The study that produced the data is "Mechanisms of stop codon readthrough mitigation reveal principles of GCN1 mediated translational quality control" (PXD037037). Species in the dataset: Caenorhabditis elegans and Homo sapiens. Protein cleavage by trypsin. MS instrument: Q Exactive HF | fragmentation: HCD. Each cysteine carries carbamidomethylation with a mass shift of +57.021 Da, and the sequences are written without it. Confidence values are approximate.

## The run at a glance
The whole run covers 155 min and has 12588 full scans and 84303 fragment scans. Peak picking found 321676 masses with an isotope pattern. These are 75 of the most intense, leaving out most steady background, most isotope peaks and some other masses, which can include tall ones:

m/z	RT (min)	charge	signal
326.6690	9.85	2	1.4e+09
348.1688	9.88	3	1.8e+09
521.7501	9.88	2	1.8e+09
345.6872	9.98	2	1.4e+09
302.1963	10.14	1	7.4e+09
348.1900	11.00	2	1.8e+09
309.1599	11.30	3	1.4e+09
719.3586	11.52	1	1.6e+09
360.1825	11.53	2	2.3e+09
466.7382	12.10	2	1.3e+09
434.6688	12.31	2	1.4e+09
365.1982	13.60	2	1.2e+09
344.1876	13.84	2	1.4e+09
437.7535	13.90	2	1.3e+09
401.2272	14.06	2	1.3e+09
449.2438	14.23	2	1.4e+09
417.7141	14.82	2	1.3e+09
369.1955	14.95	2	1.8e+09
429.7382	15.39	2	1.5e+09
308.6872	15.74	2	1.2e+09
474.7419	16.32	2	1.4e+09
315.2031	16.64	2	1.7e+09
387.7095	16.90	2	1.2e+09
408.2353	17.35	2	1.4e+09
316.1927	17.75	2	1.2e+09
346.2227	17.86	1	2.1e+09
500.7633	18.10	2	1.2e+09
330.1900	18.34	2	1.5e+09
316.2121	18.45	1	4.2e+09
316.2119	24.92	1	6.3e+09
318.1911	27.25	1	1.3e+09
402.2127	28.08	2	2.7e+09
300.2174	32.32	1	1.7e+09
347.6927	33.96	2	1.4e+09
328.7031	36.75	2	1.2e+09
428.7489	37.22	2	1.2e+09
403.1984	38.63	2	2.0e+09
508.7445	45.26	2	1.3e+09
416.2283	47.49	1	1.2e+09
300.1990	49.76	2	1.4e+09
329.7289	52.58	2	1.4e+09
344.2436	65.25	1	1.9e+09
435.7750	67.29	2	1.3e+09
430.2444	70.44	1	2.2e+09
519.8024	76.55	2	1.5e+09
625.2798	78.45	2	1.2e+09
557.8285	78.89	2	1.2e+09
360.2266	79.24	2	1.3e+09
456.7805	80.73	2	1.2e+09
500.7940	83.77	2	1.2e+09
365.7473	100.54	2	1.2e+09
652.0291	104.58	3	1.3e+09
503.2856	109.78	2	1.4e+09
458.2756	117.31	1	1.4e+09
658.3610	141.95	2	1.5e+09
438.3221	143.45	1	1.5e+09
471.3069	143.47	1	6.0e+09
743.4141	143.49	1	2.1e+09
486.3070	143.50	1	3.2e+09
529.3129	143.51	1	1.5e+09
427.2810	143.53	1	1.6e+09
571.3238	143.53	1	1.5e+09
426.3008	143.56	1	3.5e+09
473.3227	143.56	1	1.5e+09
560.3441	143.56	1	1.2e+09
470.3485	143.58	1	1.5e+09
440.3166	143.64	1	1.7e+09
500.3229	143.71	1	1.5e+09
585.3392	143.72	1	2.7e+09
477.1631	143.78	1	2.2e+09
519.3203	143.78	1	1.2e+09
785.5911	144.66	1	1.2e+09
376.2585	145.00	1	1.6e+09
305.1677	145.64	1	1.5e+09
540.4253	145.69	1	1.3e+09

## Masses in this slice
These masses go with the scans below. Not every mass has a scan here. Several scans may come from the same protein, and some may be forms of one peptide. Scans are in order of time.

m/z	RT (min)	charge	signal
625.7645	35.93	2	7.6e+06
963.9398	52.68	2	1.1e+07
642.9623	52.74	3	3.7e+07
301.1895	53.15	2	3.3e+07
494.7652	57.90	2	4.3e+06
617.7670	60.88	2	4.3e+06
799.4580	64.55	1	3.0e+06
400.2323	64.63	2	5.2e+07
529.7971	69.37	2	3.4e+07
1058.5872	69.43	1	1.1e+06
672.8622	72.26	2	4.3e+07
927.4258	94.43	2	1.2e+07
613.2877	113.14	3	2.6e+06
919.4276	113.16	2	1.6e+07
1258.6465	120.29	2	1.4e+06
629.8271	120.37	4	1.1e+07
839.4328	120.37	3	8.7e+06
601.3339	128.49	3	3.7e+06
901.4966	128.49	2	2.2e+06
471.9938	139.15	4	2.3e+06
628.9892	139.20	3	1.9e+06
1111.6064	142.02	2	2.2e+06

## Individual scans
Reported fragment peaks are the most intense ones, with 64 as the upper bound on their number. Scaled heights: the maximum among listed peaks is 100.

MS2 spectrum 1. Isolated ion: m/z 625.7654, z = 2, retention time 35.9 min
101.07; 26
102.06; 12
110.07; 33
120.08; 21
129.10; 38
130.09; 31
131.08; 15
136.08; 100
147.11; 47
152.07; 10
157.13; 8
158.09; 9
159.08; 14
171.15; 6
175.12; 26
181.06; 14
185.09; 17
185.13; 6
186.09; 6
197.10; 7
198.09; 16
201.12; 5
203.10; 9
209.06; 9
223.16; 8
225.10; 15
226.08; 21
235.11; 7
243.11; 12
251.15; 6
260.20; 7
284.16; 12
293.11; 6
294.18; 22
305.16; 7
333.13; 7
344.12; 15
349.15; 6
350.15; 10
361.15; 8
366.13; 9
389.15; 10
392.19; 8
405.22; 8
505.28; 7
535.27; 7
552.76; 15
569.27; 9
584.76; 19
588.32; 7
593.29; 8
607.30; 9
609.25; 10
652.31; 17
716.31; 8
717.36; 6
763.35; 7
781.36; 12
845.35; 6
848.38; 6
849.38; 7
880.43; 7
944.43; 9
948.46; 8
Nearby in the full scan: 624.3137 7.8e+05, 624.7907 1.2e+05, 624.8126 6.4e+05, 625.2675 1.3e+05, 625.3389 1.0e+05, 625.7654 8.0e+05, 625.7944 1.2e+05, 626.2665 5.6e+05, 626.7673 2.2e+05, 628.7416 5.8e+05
Assignments: 147.11 -> y_1 | 294.18 -> y_2 | 569.27 -> y_4 | 716.31 -> y_5 | 845.35 -> y_6 | 243.11 -> b_2 | 129.10 -> y_1-H2O | 130.09 -> y_1-NH3 | 405.22 -> y_3-NH3 | 652.31 -> y_5-CH4SO | 781.36 -> y_6-CH4SO | 225.10 -> b_2-H2O | 226.08 -> b_2-NH3 | 389.15 -> b_3-NH3 | 101.07 -> a_1 | 102.06 -> imm E | 120.08 -> imm F | 136.08 -> imm Y
Candidate: QNYEM(+15.99)M(+15.99)QFK [0.99]

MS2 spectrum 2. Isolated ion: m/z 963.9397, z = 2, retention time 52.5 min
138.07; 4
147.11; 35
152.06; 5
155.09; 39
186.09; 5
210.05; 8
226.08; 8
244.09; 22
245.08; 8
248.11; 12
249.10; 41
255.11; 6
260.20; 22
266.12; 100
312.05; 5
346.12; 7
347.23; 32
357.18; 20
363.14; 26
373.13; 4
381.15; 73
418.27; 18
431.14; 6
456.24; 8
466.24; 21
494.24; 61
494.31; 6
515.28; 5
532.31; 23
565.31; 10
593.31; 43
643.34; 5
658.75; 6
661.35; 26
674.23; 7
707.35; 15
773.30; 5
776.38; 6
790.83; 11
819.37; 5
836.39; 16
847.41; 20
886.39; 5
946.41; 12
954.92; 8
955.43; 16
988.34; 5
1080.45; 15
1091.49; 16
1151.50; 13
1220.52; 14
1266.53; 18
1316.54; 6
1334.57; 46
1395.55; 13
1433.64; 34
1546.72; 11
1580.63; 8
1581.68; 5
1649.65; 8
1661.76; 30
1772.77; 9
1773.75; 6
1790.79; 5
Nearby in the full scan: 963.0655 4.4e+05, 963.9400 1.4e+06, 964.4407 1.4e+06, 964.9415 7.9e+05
Assignments: 147.11 -> y_1 | 260.20 -> y_2 | 347.23 -> y_3 | 418.27 -> y_4 | 532.31 -> y_5 | 661.35 -> y_6 | 776.38 -> y_7 | 847.41 -> y_8 | 1091.49 -> y_10 | 1220.52 -> y_11 | 1334.57 -> y_12 | 1433.64 -> y_13 | 1546.72 -> y_14 | 1661.76 -> y_15 | 266.12 -> b_2 | 381.15 -> b_3 | 494.24 -> b_4 | 593.31 -> b_5 | 707.35 -> b_6 | 836.39 -> b_7 | 1080.45 -> b_9 | 1151.50 -> b_10 | 1266.53 -> b_11 | 1395.55 -> b_12 | 1580.63 -> b_14 | 790.83 -> b_14 2+ | 515.28 -> y_5-NH3 | 643.34 -> y_6-H2O | 1772.77 -> y_16-NH3 | 886.39 -> y_16-H2O 2+ | 248.11 -> b_2-H2O | 249.10 -> b_2-NH3 | 363.14 -> b_3-H2O | 819.37 -> b_7-NH3 | 1649.65 -> b_15-H2O | 466.24 -> a_4 | 565.31 -> a_5 | 954.92 -> prec-H2O 2+ | 955.43 -> prec-NH3 2+ | 186.09 -> internal-NA | 244.09 -> internal-QD | 245.08 -> internal-ED | 357.18 -> internal-QDI | 373.13 -> internal-NEE | 431.14 -> internal-EDAD | 456.24 -> internal-QDIV
Candidate: HQDIVNEEDADENASIK [0.99]

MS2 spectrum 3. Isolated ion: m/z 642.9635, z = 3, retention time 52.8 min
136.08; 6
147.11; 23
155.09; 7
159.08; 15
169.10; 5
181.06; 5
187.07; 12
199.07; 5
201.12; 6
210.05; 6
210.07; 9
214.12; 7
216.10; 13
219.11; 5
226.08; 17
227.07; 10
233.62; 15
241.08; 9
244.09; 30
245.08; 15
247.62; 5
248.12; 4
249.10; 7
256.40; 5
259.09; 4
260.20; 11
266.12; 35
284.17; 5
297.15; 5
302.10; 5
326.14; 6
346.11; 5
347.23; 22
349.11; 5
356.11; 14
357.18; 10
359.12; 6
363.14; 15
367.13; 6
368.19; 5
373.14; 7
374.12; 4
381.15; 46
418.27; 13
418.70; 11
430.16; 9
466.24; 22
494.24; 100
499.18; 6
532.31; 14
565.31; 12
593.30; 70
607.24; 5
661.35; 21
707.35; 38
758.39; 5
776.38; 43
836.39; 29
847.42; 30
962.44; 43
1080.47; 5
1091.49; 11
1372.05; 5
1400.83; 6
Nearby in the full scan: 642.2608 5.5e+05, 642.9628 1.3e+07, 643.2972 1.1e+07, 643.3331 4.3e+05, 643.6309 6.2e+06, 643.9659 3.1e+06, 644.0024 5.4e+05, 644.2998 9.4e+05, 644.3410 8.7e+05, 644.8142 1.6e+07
Same neutral mass as scan 2, in a different charge state and at about the same time. Shared peaks include that scan's y_2, y_3, y_4, y_5, y_6, y_7, y_8 and y_10.
Assignments: 147.11 -> y_1 | 260.20 -> y_2 | 347.23 -> y_3 | 418.27 -> y_4 | 532.31 -> y_5 | 661.35 -> y_6 | 776.38 -> y_7 | 847.42 -> y_8 | 962.44 -> y_9 | 1091.49 -> y_10 | 266.12 -> b_2 | 381.15 -> b_3 | 494.24 -> b_4 | 247.62 -> b_4 2+ | 593.30 -> b_5 | 297.15 -> b_5 2+ | 707.35 -> b_6 | 836.39 -> b_7 | 418.70 -> b_7 2+ | 1080.47 -> b_9 | 201.12 -> y_4-NH3 2+ | 248.12 -> b_2-H2O | 249.10 -> b_2-NH3 | 363.14 -> b_3-H2O | 466.24 -> a_4 | 565.31 -> a_5 | 159.08 -> internal-AS | 187.07 -> internal-DA | 214.12 -> internal-VN | 216.10 -> internal-QD-CO | 227.07 -> internal-ED-H2O | 241.08 -> internal-EE-H2O | 244.09 -> internal-QD | 245.08 -> internal-ED | 259.09 -> internal-EE | 302.10 -> internal-DAD | 356.11 -> internal-EED-H2O | 357.18 -> internal-QDI | 373.14 -> internal-NEE | 374.12 -> internal-EED | 430.16 -> internal-ADEN
Candidate: HQDIVNEEDADENASIK [0.99]

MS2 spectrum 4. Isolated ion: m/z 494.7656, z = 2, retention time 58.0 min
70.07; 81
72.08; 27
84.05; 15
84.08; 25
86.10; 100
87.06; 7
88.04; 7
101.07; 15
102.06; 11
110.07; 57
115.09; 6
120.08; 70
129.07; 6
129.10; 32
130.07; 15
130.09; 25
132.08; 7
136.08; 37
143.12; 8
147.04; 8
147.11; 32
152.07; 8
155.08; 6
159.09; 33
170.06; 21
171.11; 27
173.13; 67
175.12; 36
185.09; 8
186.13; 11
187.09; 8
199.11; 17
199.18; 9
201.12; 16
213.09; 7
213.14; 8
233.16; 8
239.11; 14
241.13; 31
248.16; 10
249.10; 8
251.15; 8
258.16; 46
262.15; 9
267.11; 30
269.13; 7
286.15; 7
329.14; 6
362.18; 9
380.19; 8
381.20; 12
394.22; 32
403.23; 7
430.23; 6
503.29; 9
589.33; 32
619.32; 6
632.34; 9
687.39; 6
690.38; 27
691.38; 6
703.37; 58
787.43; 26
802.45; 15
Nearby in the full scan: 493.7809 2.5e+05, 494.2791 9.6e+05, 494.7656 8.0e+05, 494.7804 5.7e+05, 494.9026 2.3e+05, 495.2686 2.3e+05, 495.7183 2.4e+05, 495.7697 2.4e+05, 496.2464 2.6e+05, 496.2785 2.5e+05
Assignments: 175.12 -> y_1 | 262.15 -> y_2 | 503.29 -> y_4 | 632.34 -> y_5 | 703.37 -> y_6 | 802.45 -> y_7 | 286.15 -> b_2 | 258.16 -> a_2 | 329.14 -> internal-AEQ | 72.08 -> imm V | 84.05 -> imm E-H2O | 86.10 -> imm L/I | 101.07 -> imm Q | 102.06 -> imm E | 159.09 -> imm W
Candidate: WVAEQISR [0.99]

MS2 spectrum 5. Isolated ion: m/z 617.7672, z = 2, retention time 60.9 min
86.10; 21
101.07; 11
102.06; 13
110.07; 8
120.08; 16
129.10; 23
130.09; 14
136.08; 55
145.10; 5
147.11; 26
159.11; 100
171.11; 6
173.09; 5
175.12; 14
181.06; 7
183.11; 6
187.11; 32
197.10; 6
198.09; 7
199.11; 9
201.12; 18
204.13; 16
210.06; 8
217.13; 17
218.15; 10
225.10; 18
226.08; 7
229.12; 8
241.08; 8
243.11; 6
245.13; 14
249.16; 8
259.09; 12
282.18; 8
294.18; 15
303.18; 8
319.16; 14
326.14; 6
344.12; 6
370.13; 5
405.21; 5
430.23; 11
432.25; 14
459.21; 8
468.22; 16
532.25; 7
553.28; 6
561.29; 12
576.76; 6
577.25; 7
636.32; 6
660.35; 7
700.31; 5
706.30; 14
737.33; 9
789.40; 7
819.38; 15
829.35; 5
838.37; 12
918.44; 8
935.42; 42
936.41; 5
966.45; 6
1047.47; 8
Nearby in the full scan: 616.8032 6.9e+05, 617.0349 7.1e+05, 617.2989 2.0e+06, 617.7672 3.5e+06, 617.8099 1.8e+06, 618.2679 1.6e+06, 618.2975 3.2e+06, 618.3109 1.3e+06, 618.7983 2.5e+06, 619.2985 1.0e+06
Relative to scan 1, the neutral mass is about 16.00 Da lighter. Shared peaks include that scan's b_2, y_1 and y_2. Moved by the same mass: that scan's y_4 to 553.28, y_5 to 700.31, y_6 to 829.35.
Assignments: 147.11 -> y_1 | 294.18 -> y_2 | 553.28 -> y_4 | 700.31 -> y_5 | 829.35 -> y_6 | 243.11 -> b_2 | 129.10 -> y_1-H2O | 130.09 -> y_1-NH3 | 405.21 -> y_3-NH3 | 636.32 -> y_5-CH4SO | 225.10 -> b_2-H2O | 226.08 -> b_2-NH3 | 101.07 -> a_1 | 102.06 -> imm E | 120.08 -> imm F | 136.08 -> imm Y
Candidate: QNYEM(+15.99)MQFK [0.95]

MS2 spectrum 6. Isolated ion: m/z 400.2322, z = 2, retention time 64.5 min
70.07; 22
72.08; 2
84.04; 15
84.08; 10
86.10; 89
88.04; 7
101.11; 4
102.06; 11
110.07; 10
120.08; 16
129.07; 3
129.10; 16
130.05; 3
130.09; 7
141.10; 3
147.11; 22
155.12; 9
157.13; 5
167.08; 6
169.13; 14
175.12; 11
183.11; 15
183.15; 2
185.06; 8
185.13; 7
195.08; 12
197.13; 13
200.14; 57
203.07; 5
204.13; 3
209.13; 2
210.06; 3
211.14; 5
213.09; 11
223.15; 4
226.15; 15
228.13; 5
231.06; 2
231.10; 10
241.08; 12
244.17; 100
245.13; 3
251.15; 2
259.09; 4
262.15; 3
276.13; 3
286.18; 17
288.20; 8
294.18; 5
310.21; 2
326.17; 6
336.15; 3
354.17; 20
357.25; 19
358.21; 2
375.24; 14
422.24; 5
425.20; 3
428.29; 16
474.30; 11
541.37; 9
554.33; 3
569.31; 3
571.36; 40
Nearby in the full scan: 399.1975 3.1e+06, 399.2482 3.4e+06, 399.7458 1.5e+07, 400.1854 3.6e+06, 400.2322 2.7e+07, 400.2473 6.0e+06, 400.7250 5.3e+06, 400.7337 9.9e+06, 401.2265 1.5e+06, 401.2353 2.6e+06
Assignments: 147.11 -> y_1 | 244.17 -> y_2 | 357.25 -> y_3 | 428.29 -> y_4 | 541.37 -> y_5 | 259.09 -> b_2 | 129.10 -> y_1-H2O | 130.09 -> y_1-NH3 | 226.15 -> y_2-H2O | 241.08 -> b_2-H2O | 354.17 -> b_3-H2O | 425.20 -> b_4-H2O | 102.06 -> a_1 | 231.10 -> a_2 | 157.13 -> internal-LA-CO | 183.15 -> internal-LP-CO | 185.13 -> internal-LA | 211.14 -> internal-LP | 70.07 -> imm P | 84.04 -> imm E-H2O | 84.08 -> imm K-NH3 | 86.10 -> imm L/I | 101.11 -> imm K
Candidate: EELALPK [0.98]

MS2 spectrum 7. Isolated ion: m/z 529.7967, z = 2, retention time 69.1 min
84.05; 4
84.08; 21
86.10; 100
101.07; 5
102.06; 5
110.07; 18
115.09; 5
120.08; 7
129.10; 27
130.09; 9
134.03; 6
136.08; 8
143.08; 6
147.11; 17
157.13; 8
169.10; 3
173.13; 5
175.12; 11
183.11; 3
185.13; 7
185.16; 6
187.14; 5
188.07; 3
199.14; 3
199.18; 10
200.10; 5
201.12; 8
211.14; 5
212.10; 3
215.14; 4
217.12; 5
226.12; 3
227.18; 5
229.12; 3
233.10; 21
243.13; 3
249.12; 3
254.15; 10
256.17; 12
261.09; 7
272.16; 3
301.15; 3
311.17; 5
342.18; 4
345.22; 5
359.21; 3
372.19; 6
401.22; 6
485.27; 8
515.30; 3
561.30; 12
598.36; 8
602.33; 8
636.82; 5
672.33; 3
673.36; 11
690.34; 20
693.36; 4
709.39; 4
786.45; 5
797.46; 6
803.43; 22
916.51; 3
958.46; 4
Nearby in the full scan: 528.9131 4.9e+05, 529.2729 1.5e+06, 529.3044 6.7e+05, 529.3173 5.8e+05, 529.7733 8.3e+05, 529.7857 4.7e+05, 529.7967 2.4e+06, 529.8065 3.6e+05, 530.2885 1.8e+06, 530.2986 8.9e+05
Assignments: 175.12 -> y_1 | 345.22 -> y_3 | 561.30 -> y_5 | 690.34 -> y_6 | 803.43 -> y_7 | 916.51 -> y_8 | 143.08 -> b_2 | 256.17 -> b_3 | 672.33 -> y_6-H2O | 485.27 -> y_9-H2O 2+ | 115.09 -> a_2 | 84.05 -> imm E-H2O | 86.10 -> imm L/I | 102.06 -> imm E
Candidate: AAILESEGIR [0.99]

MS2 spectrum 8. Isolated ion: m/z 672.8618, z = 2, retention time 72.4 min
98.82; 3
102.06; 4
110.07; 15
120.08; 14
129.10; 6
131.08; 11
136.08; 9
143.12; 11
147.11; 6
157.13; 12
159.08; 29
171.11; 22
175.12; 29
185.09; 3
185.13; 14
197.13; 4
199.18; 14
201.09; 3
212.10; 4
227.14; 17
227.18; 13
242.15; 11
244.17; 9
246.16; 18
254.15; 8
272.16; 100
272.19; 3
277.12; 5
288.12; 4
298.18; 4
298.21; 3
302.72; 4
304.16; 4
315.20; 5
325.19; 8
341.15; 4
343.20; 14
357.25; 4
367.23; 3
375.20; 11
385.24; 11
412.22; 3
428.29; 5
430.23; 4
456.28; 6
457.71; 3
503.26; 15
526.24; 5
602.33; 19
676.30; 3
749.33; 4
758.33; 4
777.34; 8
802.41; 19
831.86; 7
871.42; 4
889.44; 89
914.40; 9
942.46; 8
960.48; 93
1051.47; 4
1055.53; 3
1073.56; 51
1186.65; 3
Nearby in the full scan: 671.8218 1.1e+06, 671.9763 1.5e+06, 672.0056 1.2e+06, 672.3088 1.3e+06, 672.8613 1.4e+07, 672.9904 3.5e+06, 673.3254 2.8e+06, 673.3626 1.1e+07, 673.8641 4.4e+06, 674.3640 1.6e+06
Assignments: 175.12 -> y_1 | 304.16 -> y_2 | 375.20 -> y_3 | 503.26 -> y_4 | 602.33 -> y_5 | 802.41 -> y_7 | 889.44 -> y_8 | 960.48 -> y_9 | 1073.56 -> y_10 | 1186.65 -> y_11 | 159.08 -> b_2 | 272.16 -> b_3 | 385.24 -> b_4 | 456.28 -> b_5 | 871.42 -> y_8-H2O | 942.46 -> y_9-H2O | 254.15 -> b_3-H2O | 367.23 -> b_4-H2O | 131.08 -> a_2 | 244.17 -> a_3 | 357.25 -> a_4 | 428.29 -> a_5 | 143.12 -> internal-AV-CO | 157.13 -> internal-AI-CO | 171.11 -> internal-AV | 185.13 -> internal-AI | 199.18 -> internal-IL-CO | 201.09 -> internal-EA | 227.18 -> internal-IL | 288.12 -> internal-ASE | 298.21 -> internal-AIL | 102.06 -> imm E
Candidate: SAILASEAVQAER [0.99]

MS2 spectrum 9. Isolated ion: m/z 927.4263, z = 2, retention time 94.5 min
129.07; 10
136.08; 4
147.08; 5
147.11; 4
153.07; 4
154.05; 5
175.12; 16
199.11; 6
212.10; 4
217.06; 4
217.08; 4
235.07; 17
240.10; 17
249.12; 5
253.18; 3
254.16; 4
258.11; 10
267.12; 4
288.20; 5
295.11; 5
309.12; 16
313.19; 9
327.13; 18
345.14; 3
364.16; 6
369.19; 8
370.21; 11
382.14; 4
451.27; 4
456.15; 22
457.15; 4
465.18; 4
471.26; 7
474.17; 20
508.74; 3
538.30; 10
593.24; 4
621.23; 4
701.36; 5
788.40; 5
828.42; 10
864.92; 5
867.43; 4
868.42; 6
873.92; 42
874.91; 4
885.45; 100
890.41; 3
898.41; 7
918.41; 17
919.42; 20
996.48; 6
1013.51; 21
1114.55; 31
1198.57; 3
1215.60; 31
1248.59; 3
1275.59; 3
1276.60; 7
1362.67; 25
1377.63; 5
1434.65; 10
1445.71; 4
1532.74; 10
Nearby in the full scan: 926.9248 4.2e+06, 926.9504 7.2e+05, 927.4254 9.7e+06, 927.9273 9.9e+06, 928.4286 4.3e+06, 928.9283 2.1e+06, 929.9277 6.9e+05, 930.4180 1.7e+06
Assignments: 175.12 -> y_1 | 288.20 -> y_2 | 451.27 -> y_3 | 538.30 -> y_4 | 701.36 -> y_5 | 885.45 -> y_7 | 1013.51 -> y_8 | 1114.55 -> y_9 | 1215.60 -> y_10 | 1362.67 -> y_11 | 258.11 -> b_2 | 345.14 -> b_3 | 867.43 -> y_7-H2O | 868.42 -> y_7-NH3 | 996.48 -> y_8-NH3 | 1198.57 -> y_10-NH3 | 1445.71 -> y_12-CH4SO | 1532.74 -> y_13-CH4SO | 240.10 -> b_2-H2O | 327.13 -> b_3-H2O | 474.17 -> b_4-H2O | 621.23 -> b_5-H2O | 918.41 -> prec-H2O 2+ | 235.07 -> internal-SM(+15.99) | 249.12 -> internal-FT | 267.12 -> internal-M(+15.99)F-CO | 295.11 -> internal-M(+15.99)F | 382.14 -> internal-SM(+15.99)F | 136.08 -> imm Y
Candidate: EQSM(+15.99)FTTQPSYSYLR [0.99]

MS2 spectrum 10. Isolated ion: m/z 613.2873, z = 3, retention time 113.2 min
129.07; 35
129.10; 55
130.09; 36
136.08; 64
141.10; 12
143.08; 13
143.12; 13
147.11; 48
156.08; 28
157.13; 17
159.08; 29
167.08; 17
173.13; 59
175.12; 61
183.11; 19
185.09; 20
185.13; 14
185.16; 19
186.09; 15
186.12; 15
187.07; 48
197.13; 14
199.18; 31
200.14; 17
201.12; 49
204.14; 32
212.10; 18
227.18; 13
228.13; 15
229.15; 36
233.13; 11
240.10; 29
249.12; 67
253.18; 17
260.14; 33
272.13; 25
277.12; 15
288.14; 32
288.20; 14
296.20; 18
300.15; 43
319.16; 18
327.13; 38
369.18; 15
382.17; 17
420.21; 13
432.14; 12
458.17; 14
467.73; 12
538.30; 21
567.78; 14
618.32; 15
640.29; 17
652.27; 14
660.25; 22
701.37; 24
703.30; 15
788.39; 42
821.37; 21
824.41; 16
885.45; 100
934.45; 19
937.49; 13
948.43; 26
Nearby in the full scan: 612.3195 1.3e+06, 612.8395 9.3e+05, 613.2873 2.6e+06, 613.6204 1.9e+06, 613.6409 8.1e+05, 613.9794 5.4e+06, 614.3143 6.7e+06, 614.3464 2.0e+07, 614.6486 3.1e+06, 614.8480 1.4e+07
Relative to scan 9, the neutral mass is about 16.00 Da lighter. Recurring here: that scan's y_1, y_2, y_4, y_5 and y_7.
Assignments: 175.12 -> y_1 | 288.20 -> y_2 | 538.30 -> y_4 | 701.37 -> y_5 | 788.39 -> y_6 | 885.45 -> y_7 | 240.10 -> b_2-H2O | 327.13 -> b_3-H2O | 458.17 -> b_4-H2O | 136.08 -> imm Y
Candidate: EQSMFTTQPSYSYLR [0.90]

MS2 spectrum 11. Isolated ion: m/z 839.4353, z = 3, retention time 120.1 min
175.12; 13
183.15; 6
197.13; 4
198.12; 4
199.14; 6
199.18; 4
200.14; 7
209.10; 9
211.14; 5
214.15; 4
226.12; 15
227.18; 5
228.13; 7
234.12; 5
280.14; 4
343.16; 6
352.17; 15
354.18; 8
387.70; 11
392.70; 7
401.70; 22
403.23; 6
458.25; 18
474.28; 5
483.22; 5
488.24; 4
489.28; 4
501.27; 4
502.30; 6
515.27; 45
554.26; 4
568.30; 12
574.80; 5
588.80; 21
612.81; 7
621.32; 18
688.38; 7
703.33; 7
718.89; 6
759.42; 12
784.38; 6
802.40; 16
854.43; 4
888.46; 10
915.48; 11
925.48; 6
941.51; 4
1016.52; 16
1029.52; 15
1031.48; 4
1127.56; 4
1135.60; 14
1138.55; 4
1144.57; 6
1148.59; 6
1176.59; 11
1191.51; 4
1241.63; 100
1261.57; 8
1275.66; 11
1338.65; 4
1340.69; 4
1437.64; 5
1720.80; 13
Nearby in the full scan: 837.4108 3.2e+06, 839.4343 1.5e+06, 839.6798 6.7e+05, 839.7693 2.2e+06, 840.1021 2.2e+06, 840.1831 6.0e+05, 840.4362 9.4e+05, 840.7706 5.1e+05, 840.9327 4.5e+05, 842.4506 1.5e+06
Assignments: 175.12 -> y_1 | 403.23 -> y_3 | 502.30 -> y_4 | 688.38 -> y_5 | 759.42 -> y_6 | 888.46 -> y_7 | 1016.52 -> y_8 | 1144.57 -> y_9 | 1241.63 -> y_10 | 621.32 -> y_10 2+ | 1340.69 -> y_11 | 209.10 -> b_2 | 280.14 -> b_3 | 488.24 -> b_5 | 703.33 -> b_7 | 352.17 -> b_7 2+ | 802.40 -> b_8 | 401.70 -> b_8 2+ | 915.48 -> b_9 | 458.25 -> b_9 2+ | 1029.52 -> b_10 | 515.27 -> b_10 2+ | 1176.59 -> b_11 | 588.80 -> b_11 2+ | 1275.66 -> b_12 | 1127.56 -> y_9-NH3 | 612.81 -> y_10-NH3 2+ | 343.16 -> b_7-H2O 2+ | 784.38 -> b_8-H2O | 392.70 -> b_8-H2O 2+ | 1148.59 -> a_11 | 197.13 -> internal-VP | 198.12 -> internal-PQ-CO | 199.14 -> internal-VV | 200.14 -> internal-IN-CO | 226.12 -> internal-PQ | 228.13 -> internal-IN | 354.18 -> internal-PQQ | 483.22 -> internal-PQQE | 554.26 -> internal-PQQEA
Candidate: AHAAHNTVINFVPQQEAWVVER [0.99]

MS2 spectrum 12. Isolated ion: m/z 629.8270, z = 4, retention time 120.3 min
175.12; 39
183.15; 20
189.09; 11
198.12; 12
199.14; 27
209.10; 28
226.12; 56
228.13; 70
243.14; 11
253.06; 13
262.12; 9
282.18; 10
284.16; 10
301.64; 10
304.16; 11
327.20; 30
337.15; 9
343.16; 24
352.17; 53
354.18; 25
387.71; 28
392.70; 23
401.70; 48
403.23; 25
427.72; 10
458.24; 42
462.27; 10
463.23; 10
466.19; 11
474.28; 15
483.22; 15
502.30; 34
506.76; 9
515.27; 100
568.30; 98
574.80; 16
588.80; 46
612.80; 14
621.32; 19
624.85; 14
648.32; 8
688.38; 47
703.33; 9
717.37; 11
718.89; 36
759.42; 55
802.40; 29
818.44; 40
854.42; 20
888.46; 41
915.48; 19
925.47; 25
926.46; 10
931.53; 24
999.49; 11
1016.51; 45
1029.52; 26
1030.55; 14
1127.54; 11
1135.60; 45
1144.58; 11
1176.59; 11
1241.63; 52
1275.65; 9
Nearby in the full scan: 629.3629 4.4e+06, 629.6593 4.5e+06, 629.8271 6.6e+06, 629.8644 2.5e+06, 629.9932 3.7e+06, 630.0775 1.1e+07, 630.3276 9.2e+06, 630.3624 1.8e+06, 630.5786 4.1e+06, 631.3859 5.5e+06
The same neutral mass as scan 11, in a different charge state and at about the same time. Recurring here: scan 11's y_4, y_5, y_6, y_7, y_8, y_9, y_10 and y_10 2+.
Assignments: 175.12 -> y_1 | 304.16 -> y_2 | 403.23 -> y_3 | 502.30 -> y_4 | 688.38 -> y_5 | 759.42 -> y_6 | 888.46 -> y_7 | 1016.51 -> y_8 | 1144.58 -> y_9 | 1241.63 -> y_10 | 621.32 -> y_10 2+ | 209.10 -> b_2 | 301.64 -> b_6 2+ | 703.33 -> b_7 | 352.17 -> b_7 2+ | 802.40 -> b_8 | 401.70 -> b_8 2+ | 915.48 -> b_9 | 458.24 -> b_9 2+ | 1029.52 -> b_10 | 515.27 -> b_10 2+ | 1176.59 -> b_11 | 588.80 -> b_11 2+ | 1275.65 -> b_12 | 999.49 -> y_8-NH3 | 1127.54 -> y_9-NH3 | 612.80 -> y_10-NH3 2+ | 343.16 -> b_7-H2O 2+ | 392.70 -> b_8-H2O 2+ | 506.76 -> b_10-NH3 2+ | 198.12 -> internal-PQ-CO | 199.14 -> internal-VV | 226.12 -> internal-PQ | 228.13 -> internal-IN | 262.12 -> internal-NF | 327.20 -> internal-VIN | 354.18 -> internal-PQQ | 483.22 -> internal-PQQE
Candidate: AHAAHNTVINFVPQQEAWVVER [0.99]

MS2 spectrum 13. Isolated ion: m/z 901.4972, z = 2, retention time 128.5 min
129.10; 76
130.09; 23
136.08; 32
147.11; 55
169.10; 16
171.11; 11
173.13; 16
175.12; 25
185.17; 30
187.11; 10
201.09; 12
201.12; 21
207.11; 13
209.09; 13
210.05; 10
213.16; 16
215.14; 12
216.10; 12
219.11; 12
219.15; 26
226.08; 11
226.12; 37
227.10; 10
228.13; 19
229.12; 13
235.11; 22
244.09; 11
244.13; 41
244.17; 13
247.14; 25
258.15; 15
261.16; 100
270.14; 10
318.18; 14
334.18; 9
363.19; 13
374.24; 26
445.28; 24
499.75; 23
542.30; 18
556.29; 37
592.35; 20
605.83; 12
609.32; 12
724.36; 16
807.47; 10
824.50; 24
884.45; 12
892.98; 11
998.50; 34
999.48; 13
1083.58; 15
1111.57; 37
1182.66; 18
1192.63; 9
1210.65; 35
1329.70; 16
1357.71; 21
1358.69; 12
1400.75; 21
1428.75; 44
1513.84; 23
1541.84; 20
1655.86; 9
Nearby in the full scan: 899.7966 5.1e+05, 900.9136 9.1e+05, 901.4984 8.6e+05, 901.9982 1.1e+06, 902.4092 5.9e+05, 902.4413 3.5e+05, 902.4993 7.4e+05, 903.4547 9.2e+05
Assignments: 147.11 -> y_1 | 261.16 -> y_2 | 374.24 -> y_3 | 445.28 -> y_4 | 592.35 -> y_5 | 884.45 -> b_7 | 998.50 -> b_8 | 499.75 -> b_8 2+ | 1111.57 -> b_9 | 556.29 -> b_9 2+ | 1210.65 -> b_10 | 605.83 -> b_10 2+ | 1357.71 -> b_11 | 1428.75 -> b_12 | 1541.84 -> b_13 | 1655.86 -> b_14 | 129.10 -> y_1-H2O | 130.09 -> y_1-NH3 | 244.13 -> y_2-NH3 | 1192.63 -> b_10-H2O | 1083.58 -> a_9 | 1400.75 -> a_12 | 1513.84 -> a_13 | 892.98 -> prec-NH3 2+ | 185.17 -> internal-IV-CO | 213.16 -> internal-IV | 216.10 -> internal-NE-CO | 219.11 -> internal-FA | 219.15 -> internal-VF-CO | 226.08 -> internal-NE-H2O | 228.13 -> internal-LN | 244.09 -> internal-NE | 247.14 -> internal-VF | 318.18 -> internal-VFA
Candidate: ERELLNENIVFAINK [0.98]

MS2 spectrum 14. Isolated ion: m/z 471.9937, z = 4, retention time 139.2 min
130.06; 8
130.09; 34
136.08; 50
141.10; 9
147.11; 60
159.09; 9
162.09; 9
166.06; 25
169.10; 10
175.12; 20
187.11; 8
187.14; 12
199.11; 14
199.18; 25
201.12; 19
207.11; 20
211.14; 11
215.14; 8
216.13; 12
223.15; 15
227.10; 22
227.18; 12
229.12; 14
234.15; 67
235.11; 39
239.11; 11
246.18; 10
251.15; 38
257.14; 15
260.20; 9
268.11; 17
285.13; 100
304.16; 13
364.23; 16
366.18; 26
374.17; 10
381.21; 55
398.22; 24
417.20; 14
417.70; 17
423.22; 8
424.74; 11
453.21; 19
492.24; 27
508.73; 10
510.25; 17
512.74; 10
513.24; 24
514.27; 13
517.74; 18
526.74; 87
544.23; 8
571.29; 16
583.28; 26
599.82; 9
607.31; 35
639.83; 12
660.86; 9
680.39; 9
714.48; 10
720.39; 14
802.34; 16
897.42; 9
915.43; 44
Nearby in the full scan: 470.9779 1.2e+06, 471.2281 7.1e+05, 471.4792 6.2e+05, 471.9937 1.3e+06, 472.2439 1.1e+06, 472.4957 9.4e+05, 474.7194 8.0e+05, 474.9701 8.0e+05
Assignments: 147.11 -> y_1 | 234.15 -> y_2 | 381.21 -> y_3 | 510.25 -> y_4 | 607.31 -> y_5 | 304.16 -> y_5 2+ | 720.39 -> y_6 | 599.82 -> y_10 2+ | 285.13 -> b_2 | 398.22 -> b_3 | 513.24 -> b_4 | 802.34 -> b_7 | 915.43 -> b_8 | 526.74 -> b_9 2+ | 583.28 -> b_10 2+ | 639.83 -> b_11 2+ | 130.09 -> y_1-NH3 | 216.13 -> y_2-H2O | 492.24 -> y_4-H2O | 897.42 -> b_8-H2O | 517.74 -> b_9-H2O 2+ | 257.14 -> a_2 | 199.11 -> internal-PE-CO | 199.18 -> internal-IL-CO | 201.12 -> internal-ID-CO | 207.11 -> internal-FS-CO | 211.14 -> internal-LP | 223.15 -> internal-HI-CO | 227.10 -> internal-PE | 227.18 -> internal-IL | 229.12 -> internal-ID | 235.11 -> internal-FS | 251.15 -> internal-HI | 364.23 -> internal-LHI | 366.18 -> internal-HID | 374.17 -> internal-PEF | 453.21 -> internal-HIDS
Candidate: FHIDSSDLHILPEFSK [0.99]

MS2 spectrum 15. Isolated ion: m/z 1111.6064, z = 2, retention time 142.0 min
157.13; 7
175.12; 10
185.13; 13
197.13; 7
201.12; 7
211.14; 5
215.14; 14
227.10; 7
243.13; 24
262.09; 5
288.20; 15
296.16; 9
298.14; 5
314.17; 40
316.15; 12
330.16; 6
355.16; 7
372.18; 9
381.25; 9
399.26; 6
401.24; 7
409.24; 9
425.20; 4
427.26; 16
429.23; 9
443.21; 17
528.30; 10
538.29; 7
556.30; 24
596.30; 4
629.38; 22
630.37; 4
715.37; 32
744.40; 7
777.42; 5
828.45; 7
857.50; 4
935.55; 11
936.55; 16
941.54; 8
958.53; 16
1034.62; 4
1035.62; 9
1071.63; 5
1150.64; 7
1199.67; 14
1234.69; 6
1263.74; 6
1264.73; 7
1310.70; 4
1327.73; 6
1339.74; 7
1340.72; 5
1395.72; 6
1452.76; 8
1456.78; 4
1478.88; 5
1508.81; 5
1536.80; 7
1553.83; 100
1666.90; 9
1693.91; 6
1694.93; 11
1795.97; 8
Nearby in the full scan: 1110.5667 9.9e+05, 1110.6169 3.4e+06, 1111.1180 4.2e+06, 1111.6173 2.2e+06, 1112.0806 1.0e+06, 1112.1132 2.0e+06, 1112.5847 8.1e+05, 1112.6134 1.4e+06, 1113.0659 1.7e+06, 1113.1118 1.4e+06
Assignments: 175.12 -> y_1 | 288.20 -> y_2 | 629.38 -> y_5 | 744.40 -> y_6 | 958.53 -> y_8 | 1071.63 -> y_9 | 1199.67 -> y_11 | 1327.73 -> y_12 | 1456.78 -> y_13 | 1553.83 -> y_14 | 777.42 -> y_14 2+ | 1666.90 -> y_15 | 1795.97 -> y_16 | 243.13 -> b_2 | 314.17 -> b_3 | 427.26 -> b_4 | 556.30 -> b_5 | 1310.70 -> y_12-NH3 | 1536.80 -> y_14-NH3 | 296.16 -> b_3-H2O | 409.24 -> b_4-H2O | 538.29 -> b_5-H2O | 215.14 -> a_2 | 399.26 -> a_4 | 528.30 -> a_5 | 157.13 -> internal-IA-CO | 185.13 -> internal-IA | 211.14 -> internal-IP | 227.10 -> internal-PE | 330.16 -> internal-TID | 355.16 -> internal-PEQ | 596.30 -> internal-PEQGAI
Candidate: EIAIEIPEQGAITIDNVQLR [0.99]

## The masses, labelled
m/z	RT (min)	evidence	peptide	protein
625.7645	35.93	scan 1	QNYEM(+15.99)M(+15.99)QFK	AC3.5
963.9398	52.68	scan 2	HQDIVNEEDADENASIK	AC3.5
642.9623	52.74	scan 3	HQDIVNEEDADENASIK	AC3.5
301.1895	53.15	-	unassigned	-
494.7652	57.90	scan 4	WVAEQISR	C18H9.6
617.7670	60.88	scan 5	QNYEM(+15.99)MQFK	AC3.5
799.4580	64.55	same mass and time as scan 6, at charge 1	EELALPK	AC3.5 (or a close relative)
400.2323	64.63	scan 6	EELALPK	AC3.5 (or a close relative)
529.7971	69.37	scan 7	AAILESEGIR	stl-1
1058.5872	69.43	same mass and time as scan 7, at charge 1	AAILESEGIR	stl-1
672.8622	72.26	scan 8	SAILASEAVQAER	stl-1
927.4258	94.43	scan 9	EQSM(+15.99)FTTQPSYSYLR	AC3.5
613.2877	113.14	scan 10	EQSMFTTQPSYSYLR	AC3.5
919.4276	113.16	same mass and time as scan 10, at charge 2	EQSMFTTQPSYSYLR	AC3.5
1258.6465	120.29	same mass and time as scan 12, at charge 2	AHAAHNTVINFVPQQEAWVVER	stl-1
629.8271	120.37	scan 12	AHAAHNTVINFVPQQEAWVVER	stl-1
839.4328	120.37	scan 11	AHAAHNTVINFVPQQEAWVVER	stl-1
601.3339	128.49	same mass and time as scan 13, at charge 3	ERELLNENIVFAINK	stl-1
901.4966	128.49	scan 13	ERELLNENIVFAINK	stl-1
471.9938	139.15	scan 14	FHIDSSDLHILPEFSK	B0303.11
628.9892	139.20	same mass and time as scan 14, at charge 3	FHIDSSDLHILPEFSK	B0303.11
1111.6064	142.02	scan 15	EIAIEIPEQGAITIDNVQLR	stl-1

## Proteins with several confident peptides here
- Scans 1, 2, 3, 5, 6, 9 and 10: 4 peptides of Aminopeptidase-like protein AC3.5 (AC3.5, Q17405). These scans cover residues 104-112, 131-147, 152-158 and 323-337 of its 1090 residues. 1 of the peptides could also come from a close relative.
- Scans 7, 8, 11, 12, 13 and 15: 5 peptides of Stomatin-like protein stl-1 (stl-1, H2FLJ1). These scans cover residues 30-51, 81-100, 149-163, 202-211 and 224-236 of its 324 residues.